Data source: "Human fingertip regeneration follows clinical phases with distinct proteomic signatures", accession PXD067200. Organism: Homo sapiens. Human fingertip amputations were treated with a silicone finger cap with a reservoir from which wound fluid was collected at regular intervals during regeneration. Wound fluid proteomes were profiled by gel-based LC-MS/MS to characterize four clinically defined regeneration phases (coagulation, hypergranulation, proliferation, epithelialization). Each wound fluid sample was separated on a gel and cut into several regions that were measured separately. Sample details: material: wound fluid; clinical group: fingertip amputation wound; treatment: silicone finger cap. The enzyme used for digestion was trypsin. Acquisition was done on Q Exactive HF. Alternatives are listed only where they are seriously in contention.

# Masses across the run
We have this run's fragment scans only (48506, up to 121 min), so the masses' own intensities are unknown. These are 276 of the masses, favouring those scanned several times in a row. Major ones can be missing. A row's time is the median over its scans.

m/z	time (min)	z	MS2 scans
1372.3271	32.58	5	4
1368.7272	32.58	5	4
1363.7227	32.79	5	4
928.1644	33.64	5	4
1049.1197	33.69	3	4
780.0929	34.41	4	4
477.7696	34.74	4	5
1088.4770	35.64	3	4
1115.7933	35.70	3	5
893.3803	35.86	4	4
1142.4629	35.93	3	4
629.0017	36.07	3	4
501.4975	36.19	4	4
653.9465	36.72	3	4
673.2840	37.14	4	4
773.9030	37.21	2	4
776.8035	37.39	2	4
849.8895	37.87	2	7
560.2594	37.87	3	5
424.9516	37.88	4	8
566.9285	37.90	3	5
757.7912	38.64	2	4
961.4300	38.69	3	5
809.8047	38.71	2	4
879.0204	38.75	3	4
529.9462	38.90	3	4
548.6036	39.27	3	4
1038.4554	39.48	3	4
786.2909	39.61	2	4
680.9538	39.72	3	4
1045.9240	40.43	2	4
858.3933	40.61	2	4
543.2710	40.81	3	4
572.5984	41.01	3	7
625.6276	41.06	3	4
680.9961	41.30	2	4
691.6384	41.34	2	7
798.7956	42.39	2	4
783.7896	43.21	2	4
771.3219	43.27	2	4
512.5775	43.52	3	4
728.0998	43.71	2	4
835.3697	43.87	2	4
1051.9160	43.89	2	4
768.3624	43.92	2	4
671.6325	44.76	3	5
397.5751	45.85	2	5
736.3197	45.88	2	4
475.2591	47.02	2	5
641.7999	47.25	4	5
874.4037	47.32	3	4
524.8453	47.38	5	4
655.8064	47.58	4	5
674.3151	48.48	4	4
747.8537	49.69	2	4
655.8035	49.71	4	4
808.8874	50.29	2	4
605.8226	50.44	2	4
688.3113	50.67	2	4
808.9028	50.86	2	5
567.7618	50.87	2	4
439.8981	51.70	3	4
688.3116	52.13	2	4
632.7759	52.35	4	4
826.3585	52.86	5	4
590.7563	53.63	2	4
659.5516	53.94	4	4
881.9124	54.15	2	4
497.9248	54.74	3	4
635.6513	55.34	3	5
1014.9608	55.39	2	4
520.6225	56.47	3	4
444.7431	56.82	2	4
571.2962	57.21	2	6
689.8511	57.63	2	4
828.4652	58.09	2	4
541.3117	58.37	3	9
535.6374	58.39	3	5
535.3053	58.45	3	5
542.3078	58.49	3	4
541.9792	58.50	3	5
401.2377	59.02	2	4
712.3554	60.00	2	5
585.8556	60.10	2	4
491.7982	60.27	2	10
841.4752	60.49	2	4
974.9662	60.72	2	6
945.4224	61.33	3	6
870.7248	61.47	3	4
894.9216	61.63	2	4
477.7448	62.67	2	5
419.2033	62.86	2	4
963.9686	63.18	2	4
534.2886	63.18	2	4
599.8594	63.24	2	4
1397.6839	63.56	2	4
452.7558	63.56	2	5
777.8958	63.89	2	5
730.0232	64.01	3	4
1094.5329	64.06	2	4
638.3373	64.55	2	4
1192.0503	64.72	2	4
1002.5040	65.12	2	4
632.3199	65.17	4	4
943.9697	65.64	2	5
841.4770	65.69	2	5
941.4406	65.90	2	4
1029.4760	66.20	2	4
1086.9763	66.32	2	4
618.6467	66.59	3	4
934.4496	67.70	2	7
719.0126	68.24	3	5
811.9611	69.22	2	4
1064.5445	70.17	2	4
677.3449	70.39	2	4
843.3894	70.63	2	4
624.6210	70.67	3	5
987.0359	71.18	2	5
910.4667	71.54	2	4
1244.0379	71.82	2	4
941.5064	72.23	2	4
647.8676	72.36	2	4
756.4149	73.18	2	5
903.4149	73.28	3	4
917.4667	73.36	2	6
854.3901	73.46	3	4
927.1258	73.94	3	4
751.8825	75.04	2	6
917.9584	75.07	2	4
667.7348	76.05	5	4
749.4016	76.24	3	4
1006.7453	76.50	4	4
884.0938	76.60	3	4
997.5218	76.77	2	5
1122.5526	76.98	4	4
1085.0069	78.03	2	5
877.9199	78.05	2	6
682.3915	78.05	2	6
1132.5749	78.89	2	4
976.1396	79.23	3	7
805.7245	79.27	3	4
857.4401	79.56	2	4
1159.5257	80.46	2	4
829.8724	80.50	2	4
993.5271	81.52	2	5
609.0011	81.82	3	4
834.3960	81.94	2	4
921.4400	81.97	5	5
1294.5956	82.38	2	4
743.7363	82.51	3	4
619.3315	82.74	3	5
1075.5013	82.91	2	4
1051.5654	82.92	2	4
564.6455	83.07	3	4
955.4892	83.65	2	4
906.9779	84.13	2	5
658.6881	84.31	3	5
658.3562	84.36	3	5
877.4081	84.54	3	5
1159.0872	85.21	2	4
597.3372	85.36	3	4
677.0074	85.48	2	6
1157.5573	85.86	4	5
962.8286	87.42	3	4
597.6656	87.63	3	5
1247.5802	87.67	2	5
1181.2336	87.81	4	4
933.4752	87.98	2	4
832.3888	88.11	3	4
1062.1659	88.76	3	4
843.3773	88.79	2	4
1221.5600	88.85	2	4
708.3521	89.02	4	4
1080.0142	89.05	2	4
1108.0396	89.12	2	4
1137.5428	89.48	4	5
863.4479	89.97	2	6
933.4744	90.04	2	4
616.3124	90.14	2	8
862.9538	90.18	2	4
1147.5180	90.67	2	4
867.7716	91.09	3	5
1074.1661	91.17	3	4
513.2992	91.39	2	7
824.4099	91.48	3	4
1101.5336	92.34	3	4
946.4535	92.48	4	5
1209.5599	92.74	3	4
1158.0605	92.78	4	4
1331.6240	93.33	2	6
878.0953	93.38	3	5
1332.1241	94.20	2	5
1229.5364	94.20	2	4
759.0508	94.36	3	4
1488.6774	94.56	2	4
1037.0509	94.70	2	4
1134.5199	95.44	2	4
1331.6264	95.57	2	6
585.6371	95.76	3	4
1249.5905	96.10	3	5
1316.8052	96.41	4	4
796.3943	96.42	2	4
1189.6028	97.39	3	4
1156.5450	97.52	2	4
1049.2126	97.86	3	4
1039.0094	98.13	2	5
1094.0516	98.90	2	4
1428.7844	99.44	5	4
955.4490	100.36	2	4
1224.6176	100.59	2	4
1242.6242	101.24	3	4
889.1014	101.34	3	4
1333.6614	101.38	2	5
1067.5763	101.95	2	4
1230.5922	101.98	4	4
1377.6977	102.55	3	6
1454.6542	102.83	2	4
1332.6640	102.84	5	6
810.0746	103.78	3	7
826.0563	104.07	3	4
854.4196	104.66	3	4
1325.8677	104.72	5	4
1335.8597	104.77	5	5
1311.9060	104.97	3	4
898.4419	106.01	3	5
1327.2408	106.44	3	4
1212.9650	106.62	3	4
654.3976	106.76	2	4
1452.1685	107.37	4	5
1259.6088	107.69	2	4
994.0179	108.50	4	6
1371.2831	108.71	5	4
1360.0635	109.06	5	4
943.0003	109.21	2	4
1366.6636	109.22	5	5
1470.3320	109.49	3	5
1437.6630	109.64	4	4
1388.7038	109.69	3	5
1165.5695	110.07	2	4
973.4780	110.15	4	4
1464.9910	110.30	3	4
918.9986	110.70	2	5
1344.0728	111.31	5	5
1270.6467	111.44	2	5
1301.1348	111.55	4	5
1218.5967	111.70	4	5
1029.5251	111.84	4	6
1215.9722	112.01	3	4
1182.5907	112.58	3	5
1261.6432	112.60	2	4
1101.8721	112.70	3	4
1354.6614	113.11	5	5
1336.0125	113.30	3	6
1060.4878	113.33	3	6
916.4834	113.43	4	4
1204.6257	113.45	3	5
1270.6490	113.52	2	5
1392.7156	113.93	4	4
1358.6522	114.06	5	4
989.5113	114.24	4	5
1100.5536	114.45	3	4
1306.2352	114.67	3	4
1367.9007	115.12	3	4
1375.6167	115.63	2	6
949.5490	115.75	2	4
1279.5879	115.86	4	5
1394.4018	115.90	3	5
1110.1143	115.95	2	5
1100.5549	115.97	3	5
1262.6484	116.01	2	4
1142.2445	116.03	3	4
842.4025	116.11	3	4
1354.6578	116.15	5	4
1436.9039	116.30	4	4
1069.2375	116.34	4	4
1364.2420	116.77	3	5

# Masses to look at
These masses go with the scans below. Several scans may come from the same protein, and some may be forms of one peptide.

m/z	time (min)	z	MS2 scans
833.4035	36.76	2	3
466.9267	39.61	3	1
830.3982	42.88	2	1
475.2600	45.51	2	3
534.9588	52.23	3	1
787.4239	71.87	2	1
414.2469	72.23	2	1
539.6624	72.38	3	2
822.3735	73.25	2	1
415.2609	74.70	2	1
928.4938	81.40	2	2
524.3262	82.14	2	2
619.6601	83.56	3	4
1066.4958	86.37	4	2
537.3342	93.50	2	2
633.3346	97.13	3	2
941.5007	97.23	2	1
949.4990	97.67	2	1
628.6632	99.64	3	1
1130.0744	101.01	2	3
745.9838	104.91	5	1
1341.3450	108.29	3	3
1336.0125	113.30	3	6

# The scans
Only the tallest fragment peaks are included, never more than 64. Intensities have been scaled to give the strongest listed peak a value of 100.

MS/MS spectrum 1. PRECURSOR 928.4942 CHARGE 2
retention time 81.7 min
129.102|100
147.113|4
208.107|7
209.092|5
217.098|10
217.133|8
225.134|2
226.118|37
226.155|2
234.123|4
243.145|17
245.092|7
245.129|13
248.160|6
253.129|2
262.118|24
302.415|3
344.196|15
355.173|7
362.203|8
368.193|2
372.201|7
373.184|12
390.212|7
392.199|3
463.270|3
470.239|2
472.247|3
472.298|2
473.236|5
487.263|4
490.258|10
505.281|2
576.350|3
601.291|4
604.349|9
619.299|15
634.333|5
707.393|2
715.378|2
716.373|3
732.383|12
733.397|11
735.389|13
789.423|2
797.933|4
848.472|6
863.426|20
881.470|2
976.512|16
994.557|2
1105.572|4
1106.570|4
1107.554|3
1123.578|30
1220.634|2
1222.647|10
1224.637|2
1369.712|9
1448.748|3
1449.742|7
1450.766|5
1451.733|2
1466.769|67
Peak identities: 147.113 is y1 +K | 248.160 is y2 +T | 362.203 is y3 +N | 490.258 is y4 +Q | 619.299 is y5 +E | 732.383 is y6 +I | 863.426 is y7 +M | 976.512 is y8 +L | 1123.578 is y9 +F | 1222.647 is y10 +V | 1369.712 is y11 +F | 1466.769 is y12 +P | 797.933 is y13++ +K | 262.118 is b2 +FN | 390.212 is b3 +K | 487.263 is b4 +P | 634.333 is b5 +F | 733.397 is b6 +V | 129.102 is y1-H2O | 344.196 is y3-H2O | 472.247 is y4-H2O | 473.236 is y4-NH3 | 601.291 is y5-H2O | 1105.572 is y9-H2O | 1448.748 is y12-H2O | 1449.742 is y12-NH3 | 789.423 is y13-NH3++ | 245.092 is b2-NH3 | 372.201 is b3-H2O | 373.184 is b3-NH3 | 470.239 is b4-NH3 | 716.373 is b6-NH3 | 1106.570 is b9-H2O | 1107.554 is b9-NH3 | 234.123 is a2 | 217.133 is PF-CO internal | 226.155 is KP internal | 243.145 is NK internal | 245.129 is PF internal | 392.199 is FLM internal | 505.281 is FLMI internal | 604.349 is PFVFL internal | 735.389 is PFVFLM internal
Leading candidate: FNKPFVFLMIEQNTK - 0.99
From: Alpha-1-antitrypsin (SERPINA1, P01009)

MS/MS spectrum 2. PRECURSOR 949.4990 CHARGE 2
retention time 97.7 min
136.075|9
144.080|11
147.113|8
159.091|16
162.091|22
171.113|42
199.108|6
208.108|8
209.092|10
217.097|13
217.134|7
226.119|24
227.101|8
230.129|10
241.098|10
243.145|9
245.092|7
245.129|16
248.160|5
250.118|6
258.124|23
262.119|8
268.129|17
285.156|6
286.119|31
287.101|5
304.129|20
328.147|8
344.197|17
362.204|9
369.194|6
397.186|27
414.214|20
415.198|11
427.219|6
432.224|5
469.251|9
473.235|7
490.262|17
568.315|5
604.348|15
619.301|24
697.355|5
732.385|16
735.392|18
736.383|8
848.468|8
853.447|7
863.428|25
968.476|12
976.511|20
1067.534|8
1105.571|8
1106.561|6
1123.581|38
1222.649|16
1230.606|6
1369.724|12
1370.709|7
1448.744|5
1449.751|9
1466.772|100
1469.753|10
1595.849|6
Relative to scan 1, this peptide measures about 42.01 Da heavier. Shared peaks include scan 1's y5, y6, y7, y8, y9, y10, y11 and y12. Moved by the same mass: scan 1's b3 to 432.224.
Peak identities: 147.113 is y1 +K | 248.160 is y2 +T | 362.204 is y3 +N | 490.262 is y4 +Q | 619.301 is y5 +E | 732.385 is y6 +I | 863.428 is y7 +M | 976.511 is y8 +L | 1123.581 is y9 +F | 1222.649 is y10 +V | 1369.724 is y11 +F | 1466.772 is y12 +P | 262.119 is b2 +FN | 432.224 is b3 +K[Acetyl] | 473.235 is y4-NH3 | 1105.571 is y9-H2O | 1106.561 is y9-NH3 | 1449.751 is y12-NH3 | 245.092 is b2-NH3 | 414.214 is b3-H2O | 415.198 is b3-NH3 | 217.134 is PF-CO internal | 245.129 is PF internal | 285.156 is NK[Acetyl] internal | 344.197 is PFV internal | 604.348 is PFVFL internal | 735.392 is PFVFLM internal
Leading candidate: FNK[Acetyl]PFVFLMIEQNTK - 0.80 or [Acetyl]-FNKPFVFLMIEQNTK - 0.10
These differ only in where the modification sits.
From: Alpha-1-antitrypsin (SERPINA1, P01009)

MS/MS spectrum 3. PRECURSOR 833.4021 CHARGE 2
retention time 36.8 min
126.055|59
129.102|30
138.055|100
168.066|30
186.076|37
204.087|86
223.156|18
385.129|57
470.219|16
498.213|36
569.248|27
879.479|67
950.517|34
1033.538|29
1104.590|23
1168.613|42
Peak identities: 879.479 is y8 | 950.517 is y9 +A | 385.129 is b3 +SC[Carbamidomethyl]H | 498.213 is b4 +L | 569.248 is b5 +A | 1104.590 is y11-CH4SO | 470.219 is a4
Leading candidate: SC[Carbamidomethyl]HLAM[Oxidation]APNHAVVSR - 0.90
From: Lactotransferrin (LTF, P02788)

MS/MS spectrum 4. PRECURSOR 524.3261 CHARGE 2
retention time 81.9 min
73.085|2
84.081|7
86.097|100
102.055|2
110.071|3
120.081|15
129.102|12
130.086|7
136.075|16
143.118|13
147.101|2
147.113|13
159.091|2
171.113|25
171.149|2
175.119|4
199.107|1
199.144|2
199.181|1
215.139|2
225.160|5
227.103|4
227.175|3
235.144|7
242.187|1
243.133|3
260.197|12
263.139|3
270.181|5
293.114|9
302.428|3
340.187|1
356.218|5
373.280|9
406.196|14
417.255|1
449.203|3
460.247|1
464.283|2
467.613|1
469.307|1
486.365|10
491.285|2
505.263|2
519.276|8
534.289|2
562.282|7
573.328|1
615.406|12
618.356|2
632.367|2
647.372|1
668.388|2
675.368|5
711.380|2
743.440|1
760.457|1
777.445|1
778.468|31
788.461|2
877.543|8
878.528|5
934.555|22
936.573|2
Peak identities: 147.113 is y1 +K | 260.197 is y2 +L | 373.280 is y3 +L | 486.365 is y4 +L | 615.406 is y5 +E | 778.468 is y6 +Y | 877.543 is y7 +V | 934.555 is y8 +G | 171.113 is b2 +LG | 270.181 is b3 +V | 562.282 is b5 +YE | 675.368 is b6 +L | 788.461 is b7 +L | 129.102 is y1-H2O | 130.086 is y1-NH3 | 760.457 is y6-H2O | 143.118 is a2 | 242.187 is a3 | 534.289 is a5 | 647.372 is a6 | 199.181 is LL-CO internal | 215.139 is EL-CO internal | 227.175 is LL internal | 235.144 is VY-CO internal | 243.133 is EL internal | 263.139 is VY internal | 293.114 is YE internal | 356.218 is ELL internal | 406.196 is YEL internal | 449.203 is GVYE internal | 505.263 is VYEL internal | 84.081 is imm K-NH3 | 86.097 is imm L/I | 102.055 is imm E | 136.075 is imm Y
Leading candidate: LGVYELLLK - 0.99
From: Inter-alpha-trypsin inhibitor heavy chain H4 (ITIH4, Q14624)

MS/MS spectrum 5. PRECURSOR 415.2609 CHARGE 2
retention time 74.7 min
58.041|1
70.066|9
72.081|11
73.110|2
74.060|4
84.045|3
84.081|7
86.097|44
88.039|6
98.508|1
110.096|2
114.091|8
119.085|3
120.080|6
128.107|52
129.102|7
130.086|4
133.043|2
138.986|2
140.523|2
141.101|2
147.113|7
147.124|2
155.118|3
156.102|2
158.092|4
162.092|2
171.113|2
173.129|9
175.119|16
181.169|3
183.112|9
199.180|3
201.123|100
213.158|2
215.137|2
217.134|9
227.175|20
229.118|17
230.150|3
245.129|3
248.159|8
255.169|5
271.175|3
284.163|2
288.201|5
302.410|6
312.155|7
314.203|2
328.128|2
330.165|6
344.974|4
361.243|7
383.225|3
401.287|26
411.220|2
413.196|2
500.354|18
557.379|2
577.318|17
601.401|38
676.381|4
Peak identities: 175.119 is y1 +R | 288.201 is y2 +L | 401.287 is y3 +I | 500.354 is y4 +V | 201.123 is b2 +SL | 330.165 is b3 +E | 158.092 is y1-NH3 | 271.175 is y2-NH3 | 183.112 is b2-H2O | 312.155 is b3-H2O | 411.220 is b4-H2O | 173.129 is a2 | 199.180 is IL-CO internal | 213.158 is VI internal | 227.175 is IL internal | 229.118 is EV internal | 72.081 is imm V | 84.045 is imm E-H2O | 86.097 is imm L/I
Leading candidate: SLEVILR - 0.75
From: DNA replication licensing factor MCM6 (MCM6, Q14566), if the peptide is right

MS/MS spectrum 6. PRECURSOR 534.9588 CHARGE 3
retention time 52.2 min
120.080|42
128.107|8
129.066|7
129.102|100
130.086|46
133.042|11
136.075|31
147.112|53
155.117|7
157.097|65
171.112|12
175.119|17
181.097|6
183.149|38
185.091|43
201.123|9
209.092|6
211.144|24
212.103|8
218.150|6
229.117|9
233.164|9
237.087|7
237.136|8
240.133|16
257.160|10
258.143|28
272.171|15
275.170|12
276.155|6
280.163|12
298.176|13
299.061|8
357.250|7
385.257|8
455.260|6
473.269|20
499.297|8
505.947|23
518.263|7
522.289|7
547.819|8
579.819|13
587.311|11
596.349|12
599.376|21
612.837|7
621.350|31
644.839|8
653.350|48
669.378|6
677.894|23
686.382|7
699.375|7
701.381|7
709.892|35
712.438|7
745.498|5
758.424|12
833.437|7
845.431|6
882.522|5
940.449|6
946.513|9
Peak identities: 147.112 is y1 +K | 275.170 is y2 +Q | 473.269 is y4 +PT | 237.136 is y4++ | 587.311 is y5 +N | 686.382 is y6 +V | 579.819 is y10++ | 653.350 is y11++ +F | 709.892 is y12++ +L | 758.424 is y13++ +P | 505.947 is y13+++ | 185.091 is b2 +SP | 298.176 is b3 +L | 129.102 is y1-H2O | 130.086 is y1-NH3 | 257.160 is y2-H2O | 258.143 is y2-NH3 | 455.260 is y4-H2O | 644.839 is y11-NH3++ | 701.381 is y12-NH3++ | 280.163 is b3-H2O | 157.097 is a2 | 183.149 is PL-CO internal | 211.144 is PL internal | 212.103 is NP internal | 120.080 is imm F
Leading candidate: SPLFMGK[Carbamidomethyl]VVNPTQK - 0.55 or SPLFM[Carbamidomethyl]GKVVNPTQK - 0.15
These differ only in where the modification sits.
From: Alpha-1-antitrypsin (SERPINA1, P01009), if the peptide is right

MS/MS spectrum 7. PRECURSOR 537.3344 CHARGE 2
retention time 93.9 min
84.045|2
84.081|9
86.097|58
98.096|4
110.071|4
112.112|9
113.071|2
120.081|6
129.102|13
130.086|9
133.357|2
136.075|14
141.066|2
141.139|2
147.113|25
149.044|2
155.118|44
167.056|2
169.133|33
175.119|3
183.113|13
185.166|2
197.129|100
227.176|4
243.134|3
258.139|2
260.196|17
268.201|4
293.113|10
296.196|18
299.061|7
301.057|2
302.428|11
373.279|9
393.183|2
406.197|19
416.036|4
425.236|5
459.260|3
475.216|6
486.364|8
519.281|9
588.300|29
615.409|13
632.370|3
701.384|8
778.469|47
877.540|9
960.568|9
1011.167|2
Compared with scan 4, this peptide measures about 26.02 Da heavier. Shared peaks include scan 4's y1, y2, y3, y4, y5, y6 and y7. Moved by the same mass: that scan's b2 to 197.129, b3 to 296.196, b5 to 588.300, b6 to 701.384.
Peak identities: 147.113 is y1 +K | 260.196 is y2 +L | 373.279 is y3 +L | 486.364 is y4 +L | 615.409 is y5 +E | 778.469 is y6 +Y | 877.540 is y7 +V | 197.129 is b2 +[Delta:H(2)C(2)]-LG | 296.196 is b3 +V | 459.260 is b4 +Y | 588.300 is b5 +E | 701.384 is b6 +L | 129.102 is y1-H2O | 130.086 is y1-NH3 | 112.112 is a1 | 169.133 is a2 | 268.201 is a3 | 227.176 is LL internal | 243.134 is EL internal | 293.113 is YE internal | 406.197 is YEL internal | 519.281 is YELL internal | 84.045 is imm E-H2O | 84.081 is imm K-NH3 | 86.097 is imm L/I | 136.075 is imm Y
Leading candidate: [Delta:H(2)C(2)]-LGVYELLLK - 0.80
From: Inter-alpha-trypsin inhibitor heavy chain H4 (ITIH4, Q14624), if the peptide is right

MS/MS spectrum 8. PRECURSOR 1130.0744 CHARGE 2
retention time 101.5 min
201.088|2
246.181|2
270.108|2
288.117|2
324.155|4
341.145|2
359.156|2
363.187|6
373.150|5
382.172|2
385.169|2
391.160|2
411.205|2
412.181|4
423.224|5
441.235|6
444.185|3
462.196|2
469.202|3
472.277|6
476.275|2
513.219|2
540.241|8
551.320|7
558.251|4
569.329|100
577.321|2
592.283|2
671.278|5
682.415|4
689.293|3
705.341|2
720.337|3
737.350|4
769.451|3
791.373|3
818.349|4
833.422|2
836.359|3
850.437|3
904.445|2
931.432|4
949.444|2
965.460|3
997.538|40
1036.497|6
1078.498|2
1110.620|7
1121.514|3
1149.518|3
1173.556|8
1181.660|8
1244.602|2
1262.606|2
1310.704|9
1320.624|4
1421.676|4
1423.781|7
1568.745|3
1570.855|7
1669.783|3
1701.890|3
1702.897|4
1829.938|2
Peak identities: 246.181 is y2 +VK | 472.277 is y4 +PE | 569.329 is y5 +P | 682.415 is y6 +I | 769.451 is y7 +S | 997.538 is y9 +PM | 1110.620 is y10 +I | 1181.660 is y11 +A | 1310.704 is y12 +E | 1423.781 is y13 +L | 1570.855 is y14 +F | 1701.890 is y15 +M | 1829.938 is y17 +GA | 288.117 is b3 +GTE | 359.156 is b4 +A | 558.251 is b7 +AGA | 689.293 is b8 +M | 836.359 is b9 +F | 949.444 is b10 +L | 1149.518 is b12 +EA | 1262.606 is b13 +I | 551.320 is y5-H2O | 270.108 is b3-H2O | 341.145 is b4-H2O | 412.181 is b5-H2O | 469.202 is b6-H2O | 540.241 is b7-H2O | 671.278 is b8-H2O | 818.349 is b9-H2O | 931.432 is b10-H2O | 1244.602 is b13-H2O | 201.088 is EA internal | 324.155 is PPE internal | 423.224 is PPEV internal | 1702.897 is y15 isotope
Leading candidate: GTEAAGAMFLEAIPMSIPPEVK - 0.99
From: Alpha-1-antitrypsin (SERPINA1, P01009)

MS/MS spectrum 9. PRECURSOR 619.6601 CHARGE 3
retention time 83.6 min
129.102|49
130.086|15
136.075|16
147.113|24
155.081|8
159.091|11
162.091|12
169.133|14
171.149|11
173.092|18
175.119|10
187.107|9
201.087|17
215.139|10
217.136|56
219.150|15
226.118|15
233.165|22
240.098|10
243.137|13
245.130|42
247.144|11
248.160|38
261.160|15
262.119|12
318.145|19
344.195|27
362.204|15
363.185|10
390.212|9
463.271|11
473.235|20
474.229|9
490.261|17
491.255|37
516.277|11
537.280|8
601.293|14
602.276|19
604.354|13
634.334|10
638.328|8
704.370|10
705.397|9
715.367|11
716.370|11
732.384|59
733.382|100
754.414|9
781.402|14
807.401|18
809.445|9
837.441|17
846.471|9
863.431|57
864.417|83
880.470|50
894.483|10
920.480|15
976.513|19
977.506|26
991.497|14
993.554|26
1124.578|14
Peak identities: 147.113 is y1 +K | 248.160 is y2 +T | 362.204 is y3 +N | 490.261 is y4 +Q | 732.384 is y6 +IE | 863.431 is y7 +M | 976.513 is y8 +L | 262.119 is b2 +FN | 390.212 is b3 +K | 634.334 is b5 +PF | 880.470 is b7 +VF | 993.554 is b8 +L | 129.102 is y1-H2O | 130.086 is y1-NH3 | 344.195 is y3-H2O | 173.092 is y3-NH3++ | 473.235 is y4-NH3 | 601.293 is y5-H2O | 602.276 is y5-NH3 | 715.367 is y6-NH3 | 716.370 is b6-NH3 | 733.382 is y6 isotope
Leading candidate: FNKPFVFLMIEQNTK selected as M+1 - 0.85
From: Alpha-1-antitrypsin (SERPINA1, P01009)

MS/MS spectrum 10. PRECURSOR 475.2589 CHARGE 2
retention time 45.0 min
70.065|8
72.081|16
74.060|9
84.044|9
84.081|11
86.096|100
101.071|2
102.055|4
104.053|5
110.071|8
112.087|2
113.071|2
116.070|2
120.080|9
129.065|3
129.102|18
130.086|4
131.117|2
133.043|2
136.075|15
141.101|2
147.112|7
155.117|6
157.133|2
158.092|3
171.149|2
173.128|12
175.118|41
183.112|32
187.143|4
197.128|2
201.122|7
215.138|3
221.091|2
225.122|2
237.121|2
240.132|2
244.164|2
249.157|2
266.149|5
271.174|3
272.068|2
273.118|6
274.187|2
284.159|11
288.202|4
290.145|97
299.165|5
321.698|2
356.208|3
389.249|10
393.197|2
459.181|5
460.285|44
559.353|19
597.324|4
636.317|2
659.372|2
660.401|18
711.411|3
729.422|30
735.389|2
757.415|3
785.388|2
Peak identities: no assignments
Leading candidate: not identified

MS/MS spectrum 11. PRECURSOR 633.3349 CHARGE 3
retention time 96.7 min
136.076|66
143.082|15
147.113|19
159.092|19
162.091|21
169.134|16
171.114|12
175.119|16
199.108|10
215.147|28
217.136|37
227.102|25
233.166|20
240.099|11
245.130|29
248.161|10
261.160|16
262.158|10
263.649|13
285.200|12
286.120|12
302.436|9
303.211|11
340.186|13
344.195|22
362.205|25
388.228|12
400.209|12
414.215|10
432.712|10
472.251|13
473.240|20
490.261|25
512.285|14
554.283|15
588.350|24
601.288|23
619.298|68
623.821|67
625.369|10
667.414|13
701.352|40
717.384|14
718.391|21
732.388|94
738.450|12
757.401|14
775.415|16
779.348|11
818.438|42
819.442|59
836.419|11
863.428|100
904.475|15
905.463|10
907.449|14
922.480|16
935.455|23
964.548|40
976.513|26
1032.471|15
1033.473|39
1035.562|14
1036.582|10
Peak identities: 147.113 is y1 +K | 248.161 is y2 +T | 362.205 is y3 +N | 490.261 is y4 +Q | 619.298 is y5 +E | 732.388 is y6 +I | 863.428 is y7 +M | 976.513 is y8 +L | 775.415 is b6 | 922.480 is b7 +F | 1035.562 is b8 +L | 344.195 is y3-H2O | 472.251 is y4-H2O | 473.240 is y4-NH3 | 601.288 is y5-H2O | 286.120 is b2-H2O | 414.215 is b3-H2O | 757.401 is b6-H2O | 904.475 is b7-H2O | 905.463 is b7-NH3 | 162.091 is a1
Leading candidate: [Acetyl]-FNKPFVFLMIEQNTK - 0.45 or FNK[Acetyl]PFVFLMIEQNTK - 0.25
These differ only in where the modification sits.
From: Alpha-1-antitrypsin (SERPINA1, P01009), if the peptide is right

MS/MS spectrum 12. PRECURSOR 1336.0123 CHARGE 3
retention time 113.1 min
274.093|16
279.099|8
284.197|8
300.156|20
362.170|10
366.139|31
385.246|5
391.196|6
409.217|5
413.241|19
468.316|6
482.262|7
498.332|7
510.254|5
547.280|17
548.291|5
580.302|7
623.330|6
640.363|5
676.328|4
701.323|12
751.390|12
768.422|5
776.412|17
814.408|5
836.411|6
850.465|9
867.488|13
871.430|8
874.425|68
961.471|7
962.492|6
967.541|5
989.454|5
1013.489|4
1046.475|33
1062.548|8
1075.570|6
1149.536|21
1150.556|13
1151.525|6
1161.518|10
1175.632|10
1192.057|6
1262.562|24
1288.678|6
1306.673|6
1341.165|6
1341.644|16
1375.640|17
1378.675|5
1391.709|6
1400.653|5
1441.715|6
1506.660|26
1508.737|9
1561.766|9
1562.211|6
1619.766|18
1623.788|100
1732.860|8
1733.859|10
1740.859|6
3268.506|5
Peak identities: 391.196 is y3 +TDR | 547.280 is y5 +GV | 676.328 is y6 +E | 874.425 is y8 +PT | 989.454 is y9 +D | 1046.475 is y10 +G | 1161.518 is y11 +D | 1262.562 is y12 +T | 1375.640 is y13 +L | 1506.660 is y14 +M | 1619.766 is y15 +I | 1732.860 is y16 +L | 1341.644 is y25++ | 1441.715 is y27++ +SL | 1740.859 is y32++ | 300.156 is b3 +GIE | 413.241 is b4 +I | 640.363 is b6 +LN | 768.422 is b7 +Q | 867.488 is b8 +V | 1561.766 is y29-NH3++ | 623.330 is b6-NH3 | 751.390 is b7-NH3 | 850.465 is b8-NH3 | 385.246 is a4 | 1733.859 is y16 isotope
Leading candidate: GIEILNQVQESLPELSN[Deamidated]HASILIMLTDGDPTEGVTDR - 0.70 or GIEILNQVQESLPELSNHASILIMLTDGDPTEGVTDR selected as M+1 - 0.10
The extra dalton could be deamidation or an isotope peak.
From: Inter-alpha-trypsin inhibitor heavy chain H1 (ITIH1, P19827), if the peptide is right

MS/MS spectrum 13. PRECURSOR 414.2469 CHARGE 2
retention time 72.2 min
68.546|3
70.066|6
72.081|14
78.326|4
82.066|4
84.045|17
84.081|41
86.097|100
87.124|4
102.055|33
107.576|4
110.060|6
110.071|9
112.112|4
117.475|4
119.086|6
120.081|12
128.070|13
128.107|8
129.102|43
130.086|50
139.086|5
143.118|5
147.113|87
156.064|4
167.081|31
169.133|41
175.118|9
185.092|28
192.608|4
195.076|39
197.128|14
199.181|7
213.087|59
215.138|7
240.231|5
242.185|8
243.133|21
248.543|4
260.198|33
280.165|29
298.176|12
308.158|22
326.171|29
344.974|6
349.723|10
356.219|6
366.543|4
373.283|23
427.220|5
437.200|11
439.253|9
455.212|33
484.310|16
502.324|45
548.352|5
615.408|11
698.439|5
Peak identities: 147.113 is y1 +K | 260.198 is y2 +L | 373.283 is y3 +L | 502.324 is y4 +E | 615.408 is y5 +I | 213.087 is b2 +[Gln->pyro-Glu]-QT | 326.171 is b3 +I | 455.212 is b4 +E | 129.102 is y1-H2O | 130.086 is y1-NH3 | 242.185 is y2-H2O | 484.310 is y4-H2O | 698.439 is y6-H2O | 349.723 is y6-H2O++ | 195.076 is b2-H2O | 308.158 is b3-H2O | 437.200 is b4-H2O | 84.045 is a1 | 185.092 is a2 | 298.176 is a3 | 427.220 is a4 | 197.128 is TI-H2O internal | 215.138 is TI internal | 243.133 is IE internal | 356.219 is IEL internal | 84.081 is imm K-NH3 | 86.097 is imm L/I | 102.055 is imm E
Leading candidate: [Gln->pyro-Glu]-QTIELLK - 0.50 or [Gln->pyro-Glu]-QTLEILK - 0.50
Mass alone cannot separate the I and L versions.
From: Dynein axonemal heavy chain 9 (DNAH9, Q9NYC9) (or a close relative)

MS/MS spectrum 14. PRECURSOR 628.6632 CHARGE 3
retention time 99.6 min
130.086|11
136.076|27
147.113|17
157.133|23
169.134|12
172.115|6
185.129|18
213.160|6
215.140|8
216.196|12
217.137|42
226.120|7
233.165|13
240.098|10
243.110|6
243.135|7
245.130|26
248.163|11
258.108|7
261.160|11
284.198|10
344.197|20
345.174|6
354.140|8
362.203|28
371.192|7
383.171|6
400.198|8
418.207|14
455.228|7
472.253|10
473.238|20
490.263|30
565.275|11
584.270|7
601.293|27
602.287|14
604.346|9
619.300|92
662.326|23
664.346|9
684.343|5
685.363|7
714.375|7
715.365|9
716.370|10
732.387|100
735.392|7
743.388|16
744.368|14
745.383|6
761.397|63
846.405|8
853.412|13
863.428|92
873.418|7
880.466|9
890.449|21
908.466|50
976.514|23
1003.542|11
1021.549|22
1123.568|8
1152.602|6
Compared with scan 1, this peptide measures about 27.99 Da heavier. Shared peaks include that scan's y2, y3, y4, y5, y6, y7, y8 and y9. Shifted by that mass: that scan's b3 to 418.207, b5 to 662.326, b6 to 761.397.
Peak identities: 147.113 is y1 +K | 248.163 is y2 +T | 362.203 is y3 +N | 490.263 is y4 +Q | 619.300 is y5 +E | 732.387 is y6 +I | 863.428 is y7 +M | 976.514 is y8 +L | 1123.568 is y9 +F | 685.363 is y11++ +FV | 418.207 is b3 +[Formyl]-FNK | 662.326 is b5 +PF | 761.397 is b6 +V | 908.466 is b7 +F | 1021.549 is b8 +L | 1152.602 is b9 +M | 130.086 is y1-NH3 | 344.197 is y3-H2O | 345.174 is y3-NH3 | 472.253 is y4-H2O | 473.238 is y4-NH3 | 601.293 is y5-H2O | 714.375 is y6-H2O | 715.365 is y6-NH3 | 846.405 is y7-NH3 | 400.198 is b3-H2O | 743.388 is b6-H2O | 744.368 is b6-NH3 | 890.449 is b7-H2O | 1003.542 is b8-H2O | 880.466 is a7 | 215.140 is IE-CO internal | 233.165 is FL-CO internal | 240.098 is EQ-H2O internal | 243.110 is QN internal | 243.135 is IE internal | 245.130 is PF internal | 258.108 is EQ internal | 261.160 is FL internal | 371.192 is IEQ internal | 604.346 is PFVFL internal | 735.392 is PFVFLM internal
Leading candidate: [Formyl]-FNKPFVFLMIEQNTK - 0.80
From: Alpha-1-antitrypsin (SERPINA1, P01009), if the peptide is right

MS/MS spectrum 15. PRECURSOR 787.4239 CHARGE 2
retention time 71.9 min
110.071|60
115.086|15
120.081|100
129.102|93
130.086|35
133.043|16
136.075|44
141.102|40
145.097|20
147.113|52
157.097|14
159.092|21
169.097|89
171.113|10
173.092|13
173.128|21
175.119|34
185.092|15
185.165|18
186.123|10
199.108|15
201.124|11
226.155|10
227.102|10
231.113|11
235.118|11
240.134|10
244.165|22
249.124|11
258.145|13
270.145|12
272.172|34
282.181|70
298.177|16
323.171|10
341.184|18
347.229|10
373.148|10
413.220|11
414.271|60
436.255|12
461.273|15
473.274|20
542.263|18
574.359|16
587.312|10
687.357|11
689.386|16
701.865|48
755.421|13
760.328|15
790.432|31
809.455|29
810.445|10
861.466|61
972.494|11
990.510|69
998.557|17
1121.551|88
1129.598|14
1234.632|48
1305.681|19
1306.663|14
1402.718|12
Peak identities: 147.113 is y1 +K | 473.274 is y4 +PTQ | 587.312 is y5 +N | 998.557 is y9 | 1129.598 is y10 +M | 185.092 is b2 +SP | 298.177 is b3 +L | 129.102 is y1-H2O | 130.086 is y1-NH3 | 258.145 is y2-NH3 | 157.097 is a2 | 120.081 is imm F
Leading candidate: SPLFMGK[Formyl]VVNPTQK - 0.75
From: Alpha-1-antitrypsin (SERPINA1, P01009), if the peptide is right

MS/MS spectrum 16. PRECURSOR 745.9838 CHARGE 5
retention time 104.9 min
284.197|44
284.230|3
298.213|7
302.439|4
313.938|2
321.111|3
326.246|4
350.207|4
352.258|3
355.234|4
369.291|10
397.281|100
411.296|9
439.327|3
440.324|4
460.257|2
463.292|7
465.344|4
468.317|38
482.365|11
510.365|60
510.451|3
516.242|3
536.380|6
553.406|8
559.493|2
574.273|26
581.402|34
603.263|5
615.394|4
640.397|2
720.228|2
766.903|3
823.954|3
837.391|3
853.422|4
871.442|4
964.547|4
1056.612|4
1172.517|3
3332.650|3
Peak identities: 284.197 is b3 +VIA | 355.234 is b4 +A | 468.317 is b5 +L | 581.402 is b6 +L | 440.324 is a5 | 553.406 is a6 | 298.213 is ALL internal
Leading candidate: VIAALLQTMEDQGNQRVQAHAAAALINFTEDC[Carbamidomethyl]PK selected as M+2 - 0.50
From: Importin-5 (IPO5, O00410), if the peptide is right

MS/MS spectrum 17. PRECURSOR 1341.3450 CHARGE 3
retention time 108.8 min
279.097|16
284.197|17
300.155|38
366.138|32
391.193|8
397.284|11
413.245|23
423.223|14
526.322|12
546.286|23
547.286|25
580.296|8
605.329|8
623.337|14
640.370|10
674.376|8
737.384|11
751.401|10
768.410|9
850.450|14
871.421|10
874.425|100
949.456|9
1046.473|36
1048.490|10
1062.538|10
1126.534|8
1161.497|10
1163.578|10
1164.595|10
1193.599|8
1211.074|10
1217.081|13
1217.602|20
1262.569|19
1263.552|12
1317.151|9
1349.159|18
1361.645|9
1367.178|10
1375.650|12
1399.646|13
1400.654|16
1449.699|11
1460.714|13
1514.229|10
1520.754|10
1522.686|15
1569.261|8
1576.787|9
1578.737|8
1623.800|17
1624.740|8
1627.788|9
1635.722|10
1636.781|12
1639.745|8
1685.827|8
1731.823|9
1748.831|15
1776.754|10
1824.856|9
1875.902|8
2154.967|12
Peak identities: 391.193 is y3 +TDR | 547.286 is y5 +GV | 874.425 is y8 +PTE | 1046.473 is y10 +GD | 1161.497 is y11 +D | 1262.569 is y12 +T | 1375.650 is y13 +L | 1522.686 is y14 +M[Oxidation] | 1635.722 is y15 +I | 1748.831 is y16 +L | 1449.699 is y27++ | 1514.229 is y28++ +E | 1627.788 is y30++ +VQ | 300.155 is b3 +GIE | 413.245 is b4 +I | 526.322 is b5 +L | 640.370 is b6 +N | 768.410 is b7 +Q | 1731.823 is y16-NH3 | 1569.261 is y29-H2O++ | 623.337 is b6-NH3 | 751.401 is b7-NH3 | 850.450 is b8-NH3 | 1193.599 is b11-H2O
Leading candidate: GIEILNQVQESLPELSN[Deamidated]HASILIM[Oxidation]LTDGDPTEGVTDR - 0.40 or GIEILNQVQESLPELSNHASILIM[Oxidation]LTDGDPTEGVTDR selected as M+1 - 0.15
The extra dalton could be deamidation or an isotope peak.
From: Inter-alpha-trypsin inhibitor heavy chain H1 (ITIH1, P19827), if the peptide is right

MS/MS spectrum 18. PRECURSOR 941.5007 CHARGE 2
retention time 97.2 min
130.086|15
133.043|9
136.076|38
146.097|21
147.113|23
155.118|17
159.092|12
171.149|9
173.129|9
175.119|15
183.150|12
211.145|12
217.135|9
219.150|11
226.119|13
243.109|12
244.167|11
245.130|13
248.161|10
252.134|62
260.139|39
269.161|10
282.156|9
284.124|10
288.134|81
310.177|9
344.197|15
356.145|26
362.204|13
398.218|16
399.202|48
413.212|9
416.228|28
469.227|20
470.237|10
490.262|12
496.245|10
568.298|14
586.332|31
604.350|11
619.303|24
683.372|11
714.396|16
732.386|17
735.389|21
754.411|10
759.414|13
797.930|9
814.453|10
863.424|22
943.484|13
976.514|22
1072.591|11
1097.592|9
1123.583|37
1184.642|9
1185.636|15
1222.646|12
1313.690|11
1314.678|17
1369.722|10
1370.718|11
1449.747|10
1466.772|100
Relative to scan 1, the neutral mass is about 26.01 Da heavier. Shared peaks include that scan's y6, y7, y8, y9, y10, y11, y12 and y13++. Moved by the same mass: scan 1's b2 to 288.134, b3 to 416.228, b6 to 759.414.
Peak identities: 147.113 is y1 +K | 248.161 is y2 +T | 362.204 is y3 +N | 490.262 is y4 +Q | 619.303 is y5 +E | 732.386 is y6 +I | 863.424 is y7 +M | 976.514 is y8 +L | 1123.583 is y9 +F | 1222.646 is y10 +V | 1369.722 is y11 +F | 1466.772 is y12 +P | 797.930 is y13++ +K | 288.134 is b2 +[Delta:H(2)C(2)]-FN | 416.228 is b3 +K | 759.414 is b6 +PFV | 130.086 is y1-NH3 | 344.197 is y3-H2O | 1449.747 is y12-NH3 | 398.218 is b3-H2O | 399.202 is b3-NH3 | 146.097 is a1 | 260.139 is a2 | 217.135 is PF-CO internal | 243.109 is QN internal | 245.130 is PF internal | 604.350 is PFVFL internal | 735.389 is PFVFLM internal | 1370.718 is y11 isotope
Leading candidate: [Delta:H(2)C(2)]-FNKPFVFLMIEQNTK - 0.85
From: Alpha-1-antitrypsin (SERPINA1, P01009)

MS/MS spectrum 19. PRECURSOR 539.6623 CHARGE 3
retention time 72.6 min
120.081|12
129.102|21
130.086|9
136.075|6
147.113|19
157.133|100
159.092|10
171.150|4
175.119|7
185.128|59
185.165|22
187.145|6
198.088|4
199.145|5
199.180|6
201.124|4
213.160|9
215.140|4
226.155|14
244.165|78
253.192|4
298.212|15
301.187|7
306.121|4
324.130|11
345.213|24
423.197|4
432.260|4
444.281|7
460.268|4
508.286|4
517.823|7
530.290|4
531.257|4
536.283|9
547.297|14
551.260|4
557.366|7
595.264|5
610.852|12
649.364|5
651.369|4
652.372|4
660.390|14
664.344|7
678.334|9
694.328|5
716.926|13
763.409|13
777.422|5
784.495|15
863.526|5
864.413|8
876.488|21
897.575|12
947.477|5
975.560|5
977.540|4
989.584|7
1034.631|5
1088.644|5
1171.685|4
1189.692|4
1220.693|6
Peak identities: 147.113 is y1 +K | 244.165 is y2 +P | 345.213 is y3 +T | 444.281 is y4 +V | 557.366 is y5 +I | 784.495 is y7 +NI | 897.575 is y8 +L | 1034.631 is y9 +H | 517.823 is y9++ | 1220.693 is y11 +GE | 610.852 is y11++ | 660.390 is y12++ +V | 716.926 is y13++ +L | 185.128 is b2 +AL | 298.212 is b3 +L | 129.102 is y1-H2O | 130.086 is y1-NH3 | 226.155 is y2-H2O | 157.133 is a2 | 185.165 is LV-CO internal | 201.124 is VT internal | 213.160 is LV internal | 306.121 is GEH-H2O internal | 324.130 is GEH internal | 423.197 is VGEH internal
Leading candidate: ALLVGEHLNIIVTPK - 0.99
From: Complement C5 (C5, P01031)

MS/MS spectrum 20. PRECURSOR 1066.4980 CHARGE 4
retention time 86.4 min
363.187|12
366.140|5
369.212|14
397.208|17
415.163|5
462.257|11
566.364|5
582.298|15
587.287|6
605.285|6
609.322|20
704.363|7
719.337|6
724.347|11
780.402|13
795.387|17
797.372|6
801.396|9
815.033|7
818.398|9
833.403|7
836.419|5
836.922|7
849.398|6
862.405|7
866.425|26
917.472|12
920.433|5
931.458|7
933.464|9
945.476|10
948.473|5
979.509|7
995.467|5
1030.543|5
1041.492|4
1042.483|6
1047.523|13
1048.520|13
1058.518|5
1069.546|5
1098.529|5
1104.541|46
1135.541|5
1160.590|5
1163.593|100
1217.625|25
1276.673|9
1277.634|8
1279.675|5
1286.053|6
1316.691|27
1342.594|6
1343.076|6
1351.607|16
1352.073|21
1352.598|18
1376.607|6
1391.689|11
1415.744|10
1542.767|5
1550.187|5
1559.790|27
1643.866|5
Peak identities: no assignments
Leading candidate: not identified

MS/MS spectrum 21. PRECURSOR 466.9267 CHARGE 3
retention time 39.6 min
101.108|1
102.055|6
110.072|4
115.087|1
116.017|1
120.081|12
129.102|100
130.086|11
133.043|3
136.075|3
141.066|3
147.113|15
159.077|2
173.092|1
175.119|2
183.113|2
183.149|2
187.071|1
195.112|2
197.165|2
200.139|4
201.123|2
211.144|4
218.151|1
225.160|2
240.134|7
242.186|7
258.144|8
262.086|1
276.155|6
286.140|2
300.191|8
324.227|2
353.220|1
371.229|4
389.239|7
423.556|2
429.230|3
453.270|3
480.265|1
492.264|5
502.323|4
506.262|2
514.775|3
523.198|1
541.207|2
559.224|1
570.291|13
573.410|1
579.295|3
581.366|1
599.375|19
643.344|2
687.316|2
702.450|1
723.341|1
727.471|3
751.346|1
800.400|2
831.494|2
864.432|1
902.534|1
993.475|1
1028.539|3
Peak identities: 147.113 is y1 +K | 1028.539 is y9 | 514.775 is y9++ | 579.295 is y10++ +E | 643.344 is y11++ +K | 429.230 is y11+++ | 242.186 is b2 +LK | 371.229 is b3 +E | 129.102 is y1-H2O | 130.086 is y1-NH3 | 506.262 is y9-NH3++ | 570.291 is y10-H2O++ | 225.160 is b2-NH3 | 353.220 is b3-H2O | 101.108 is imm K | 102.055 is imm E | 133.043 is imm C(cam)
Leading candidate: LKEPPVDIC[Carbamidomethyl]LSK - 0.30 or [Formyl]-HKLTPEYLELK - 0.25 or HKLT[Formyl]PEYLELK - 0.05

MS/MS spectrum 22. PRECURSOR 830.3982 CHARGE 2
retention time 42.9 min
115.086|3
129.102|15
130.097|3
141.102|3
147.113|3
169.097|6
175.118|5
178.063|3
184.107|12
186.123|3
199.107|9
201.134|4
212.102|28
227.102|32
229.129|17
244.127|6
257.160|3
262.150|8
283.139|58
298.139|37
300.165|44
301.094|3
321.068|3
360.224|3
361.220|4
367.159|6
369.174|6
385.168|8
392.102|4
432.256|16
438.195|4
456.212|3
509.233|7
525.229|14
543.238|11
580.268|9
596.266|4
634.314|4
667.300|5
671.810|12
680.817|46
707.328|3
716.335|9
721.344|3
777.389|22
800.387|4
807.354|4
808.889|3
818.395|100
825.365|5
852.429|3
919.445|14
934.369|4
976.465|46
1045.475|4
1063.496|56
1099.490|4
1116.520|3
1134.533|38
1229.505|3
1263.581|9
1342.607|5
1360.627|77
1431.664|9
Peak identities: 175.118 is y1 +R | 262.150 is y2 +S | 361.220 is y3 +V | 432.256 is y4 +A | 634.314 is y6 +SD | 721.344 is y7 +S | 818.395 is y8 +P | 919.445 is y9 +T | 976.465 is y10 +G | 1063.496 is y11 +S | 1134.533 is y12 +A | 1263.581 is y13 +E | 1360.627 is y14 +P | 680.817 is y14++ | 1431.664 is y15 +A | 716.335 is y15++ | 229.129 is b2 +R[Deamidated]A | 300.165 is b3 +A | 800.387 is y8-H2O | 1116.520 is y12-H2O | 1342.607 is y14-H2O | 671.810 is y14-H2O++ | 707.328 is y15-H2O++ | 212.102 is b2-NH3 | 283.139 is b3-NH3 | 509.233 is b5-NH3 | 580.268 is b6-NH3 | 667.300 is b7-NH3 | 825.365 is b9-NH3 | 130.097 is a1 | 201.134 is a2 | 141.102 is AP-CO internal | 169.097 is AP internal | 199.107 is TP internal | 227.102 is PE internal | 298.139 is APE internal | 369.174 is AAPE internal | 385.168 is PEAS internal | 543.238 is PEASGT internal
Leading candidate: R[Deamidated]AAPEASGTPSSDAVSR - 0.90
From: Coronin-1A (CORO1A, P31146)

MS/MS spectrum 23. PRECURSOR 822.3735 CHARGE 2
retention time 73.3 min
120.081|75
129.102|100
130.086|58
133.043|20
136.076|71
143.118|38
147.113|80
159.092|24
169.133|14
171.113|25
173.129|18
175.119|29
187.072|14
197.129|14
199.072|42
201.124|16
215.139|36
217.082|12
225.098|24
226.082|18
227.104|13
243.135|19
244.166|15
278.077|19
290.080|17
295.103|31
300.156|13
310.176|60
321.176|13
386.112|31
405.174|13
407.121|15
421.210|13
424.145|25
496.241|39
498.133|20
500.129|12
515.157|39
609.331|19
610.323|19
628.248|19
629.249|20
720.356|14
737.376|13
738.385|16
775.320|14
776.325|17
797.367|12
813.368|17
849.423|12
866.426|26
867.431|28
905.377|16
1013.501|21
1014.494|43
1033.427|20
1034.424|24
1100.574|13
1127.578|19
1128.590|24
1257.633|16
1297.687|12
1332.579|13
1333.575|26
Peak identities: no assignments
Leading candidate: none found

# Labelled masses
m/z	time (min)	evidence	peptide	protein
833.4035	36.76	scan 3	SC[Carbamidomethyl]HLAM[Oxidation]APNHAVVSR	LTF
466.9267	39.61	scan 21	LKEPPVDIC[Carbamidomethyl]LSK (only a guess)	-
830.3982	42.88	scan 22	R[Deamidated]AAPEASGTPSSDAVSR	CORO1A
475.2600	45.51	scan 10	unlabelled	-
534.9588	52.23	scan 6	SPLFMGK[Carbamidomethyl]VVNPTQK (uncertain)	SERPINA1, if the peptide is right
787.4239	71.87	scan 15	SPLFMGK[Formyl]VVNPTQK (uncertain)	SERPINA1, if the peptide is right
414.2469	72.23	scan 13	[Gln->pyro-Glu]-QTIELLK (I or L uncertain)	DNAH9 (or a close relative)
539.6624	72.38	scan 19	ALLVGEHLNIIVTPK	C5
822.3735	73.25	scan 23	unlabelled	-
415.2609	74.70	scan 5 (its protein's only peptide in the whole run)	SLEVILR (uncertain)	MCM6, if the peptide is right (rests on one peptide)
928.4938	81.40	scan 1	FNKPFVFLMIEQNTK	SERPINA1
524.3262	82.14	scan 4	LGVYELLLK	ITIH4
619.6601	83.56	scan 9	FNKPFVFLMIEQNTK selected as M+1	SERPINA1
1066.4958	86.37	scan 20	unlabelled	-
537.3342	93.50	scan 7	[Delta:H(2)C(2)]-LGVYELLLK (uncertain)	ITIH4, if the peptide is right
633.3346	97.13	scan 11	[Acetyl]-FNKPFVFLMIEQNTK (only a guess)	SERPINA1, if the peptide is right
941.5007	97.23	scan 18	[Delta:H(2)C(2)]-FNKPFVFLMIEQNTK	SERPINA1
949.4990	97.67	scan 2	FNK[Acetyl]PFVFLMIEQNTK (site uncertain)	SERPINA1
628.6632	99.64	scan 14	[Formyl]-FNKPFVFLMIEQNTK (uncertain)	SERPINA1, if the peptide is right
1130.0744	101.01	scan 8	GTEAAGAMFLEAIPMSIPPEVK	SERPINA1
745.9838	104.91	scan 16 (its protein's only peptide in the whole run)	VIAALLQTMEDQGNQRVQAHAAAALINFTEDC[Carbamidomethyl]PK selected as M+2 (uncertain)	IPO5, if the peptide is right (rests on one peptide)
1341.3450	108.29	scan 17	GIEILNQVQESLPELSN[Deamidated]HASILIM[Oxidation]LTDGDPTEGVTDR (only a guess)	ITIH1, if the peptide is right
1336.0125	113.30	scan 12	GIEILNQVQESLPELSN[Deamidated]HASILIMLTDGDPTEGVTDR (uncertain)	ITIH1, if the peptide is right

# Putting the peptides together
- Scans 1, 2, 8, 9 and 18: 2 peptides of Alpha-1-antitrypsin (SERPINA1, P01009). These scans cover residues 368-404 of its 418 residues. Scans 6, 11, 14 and 15 may belong here too.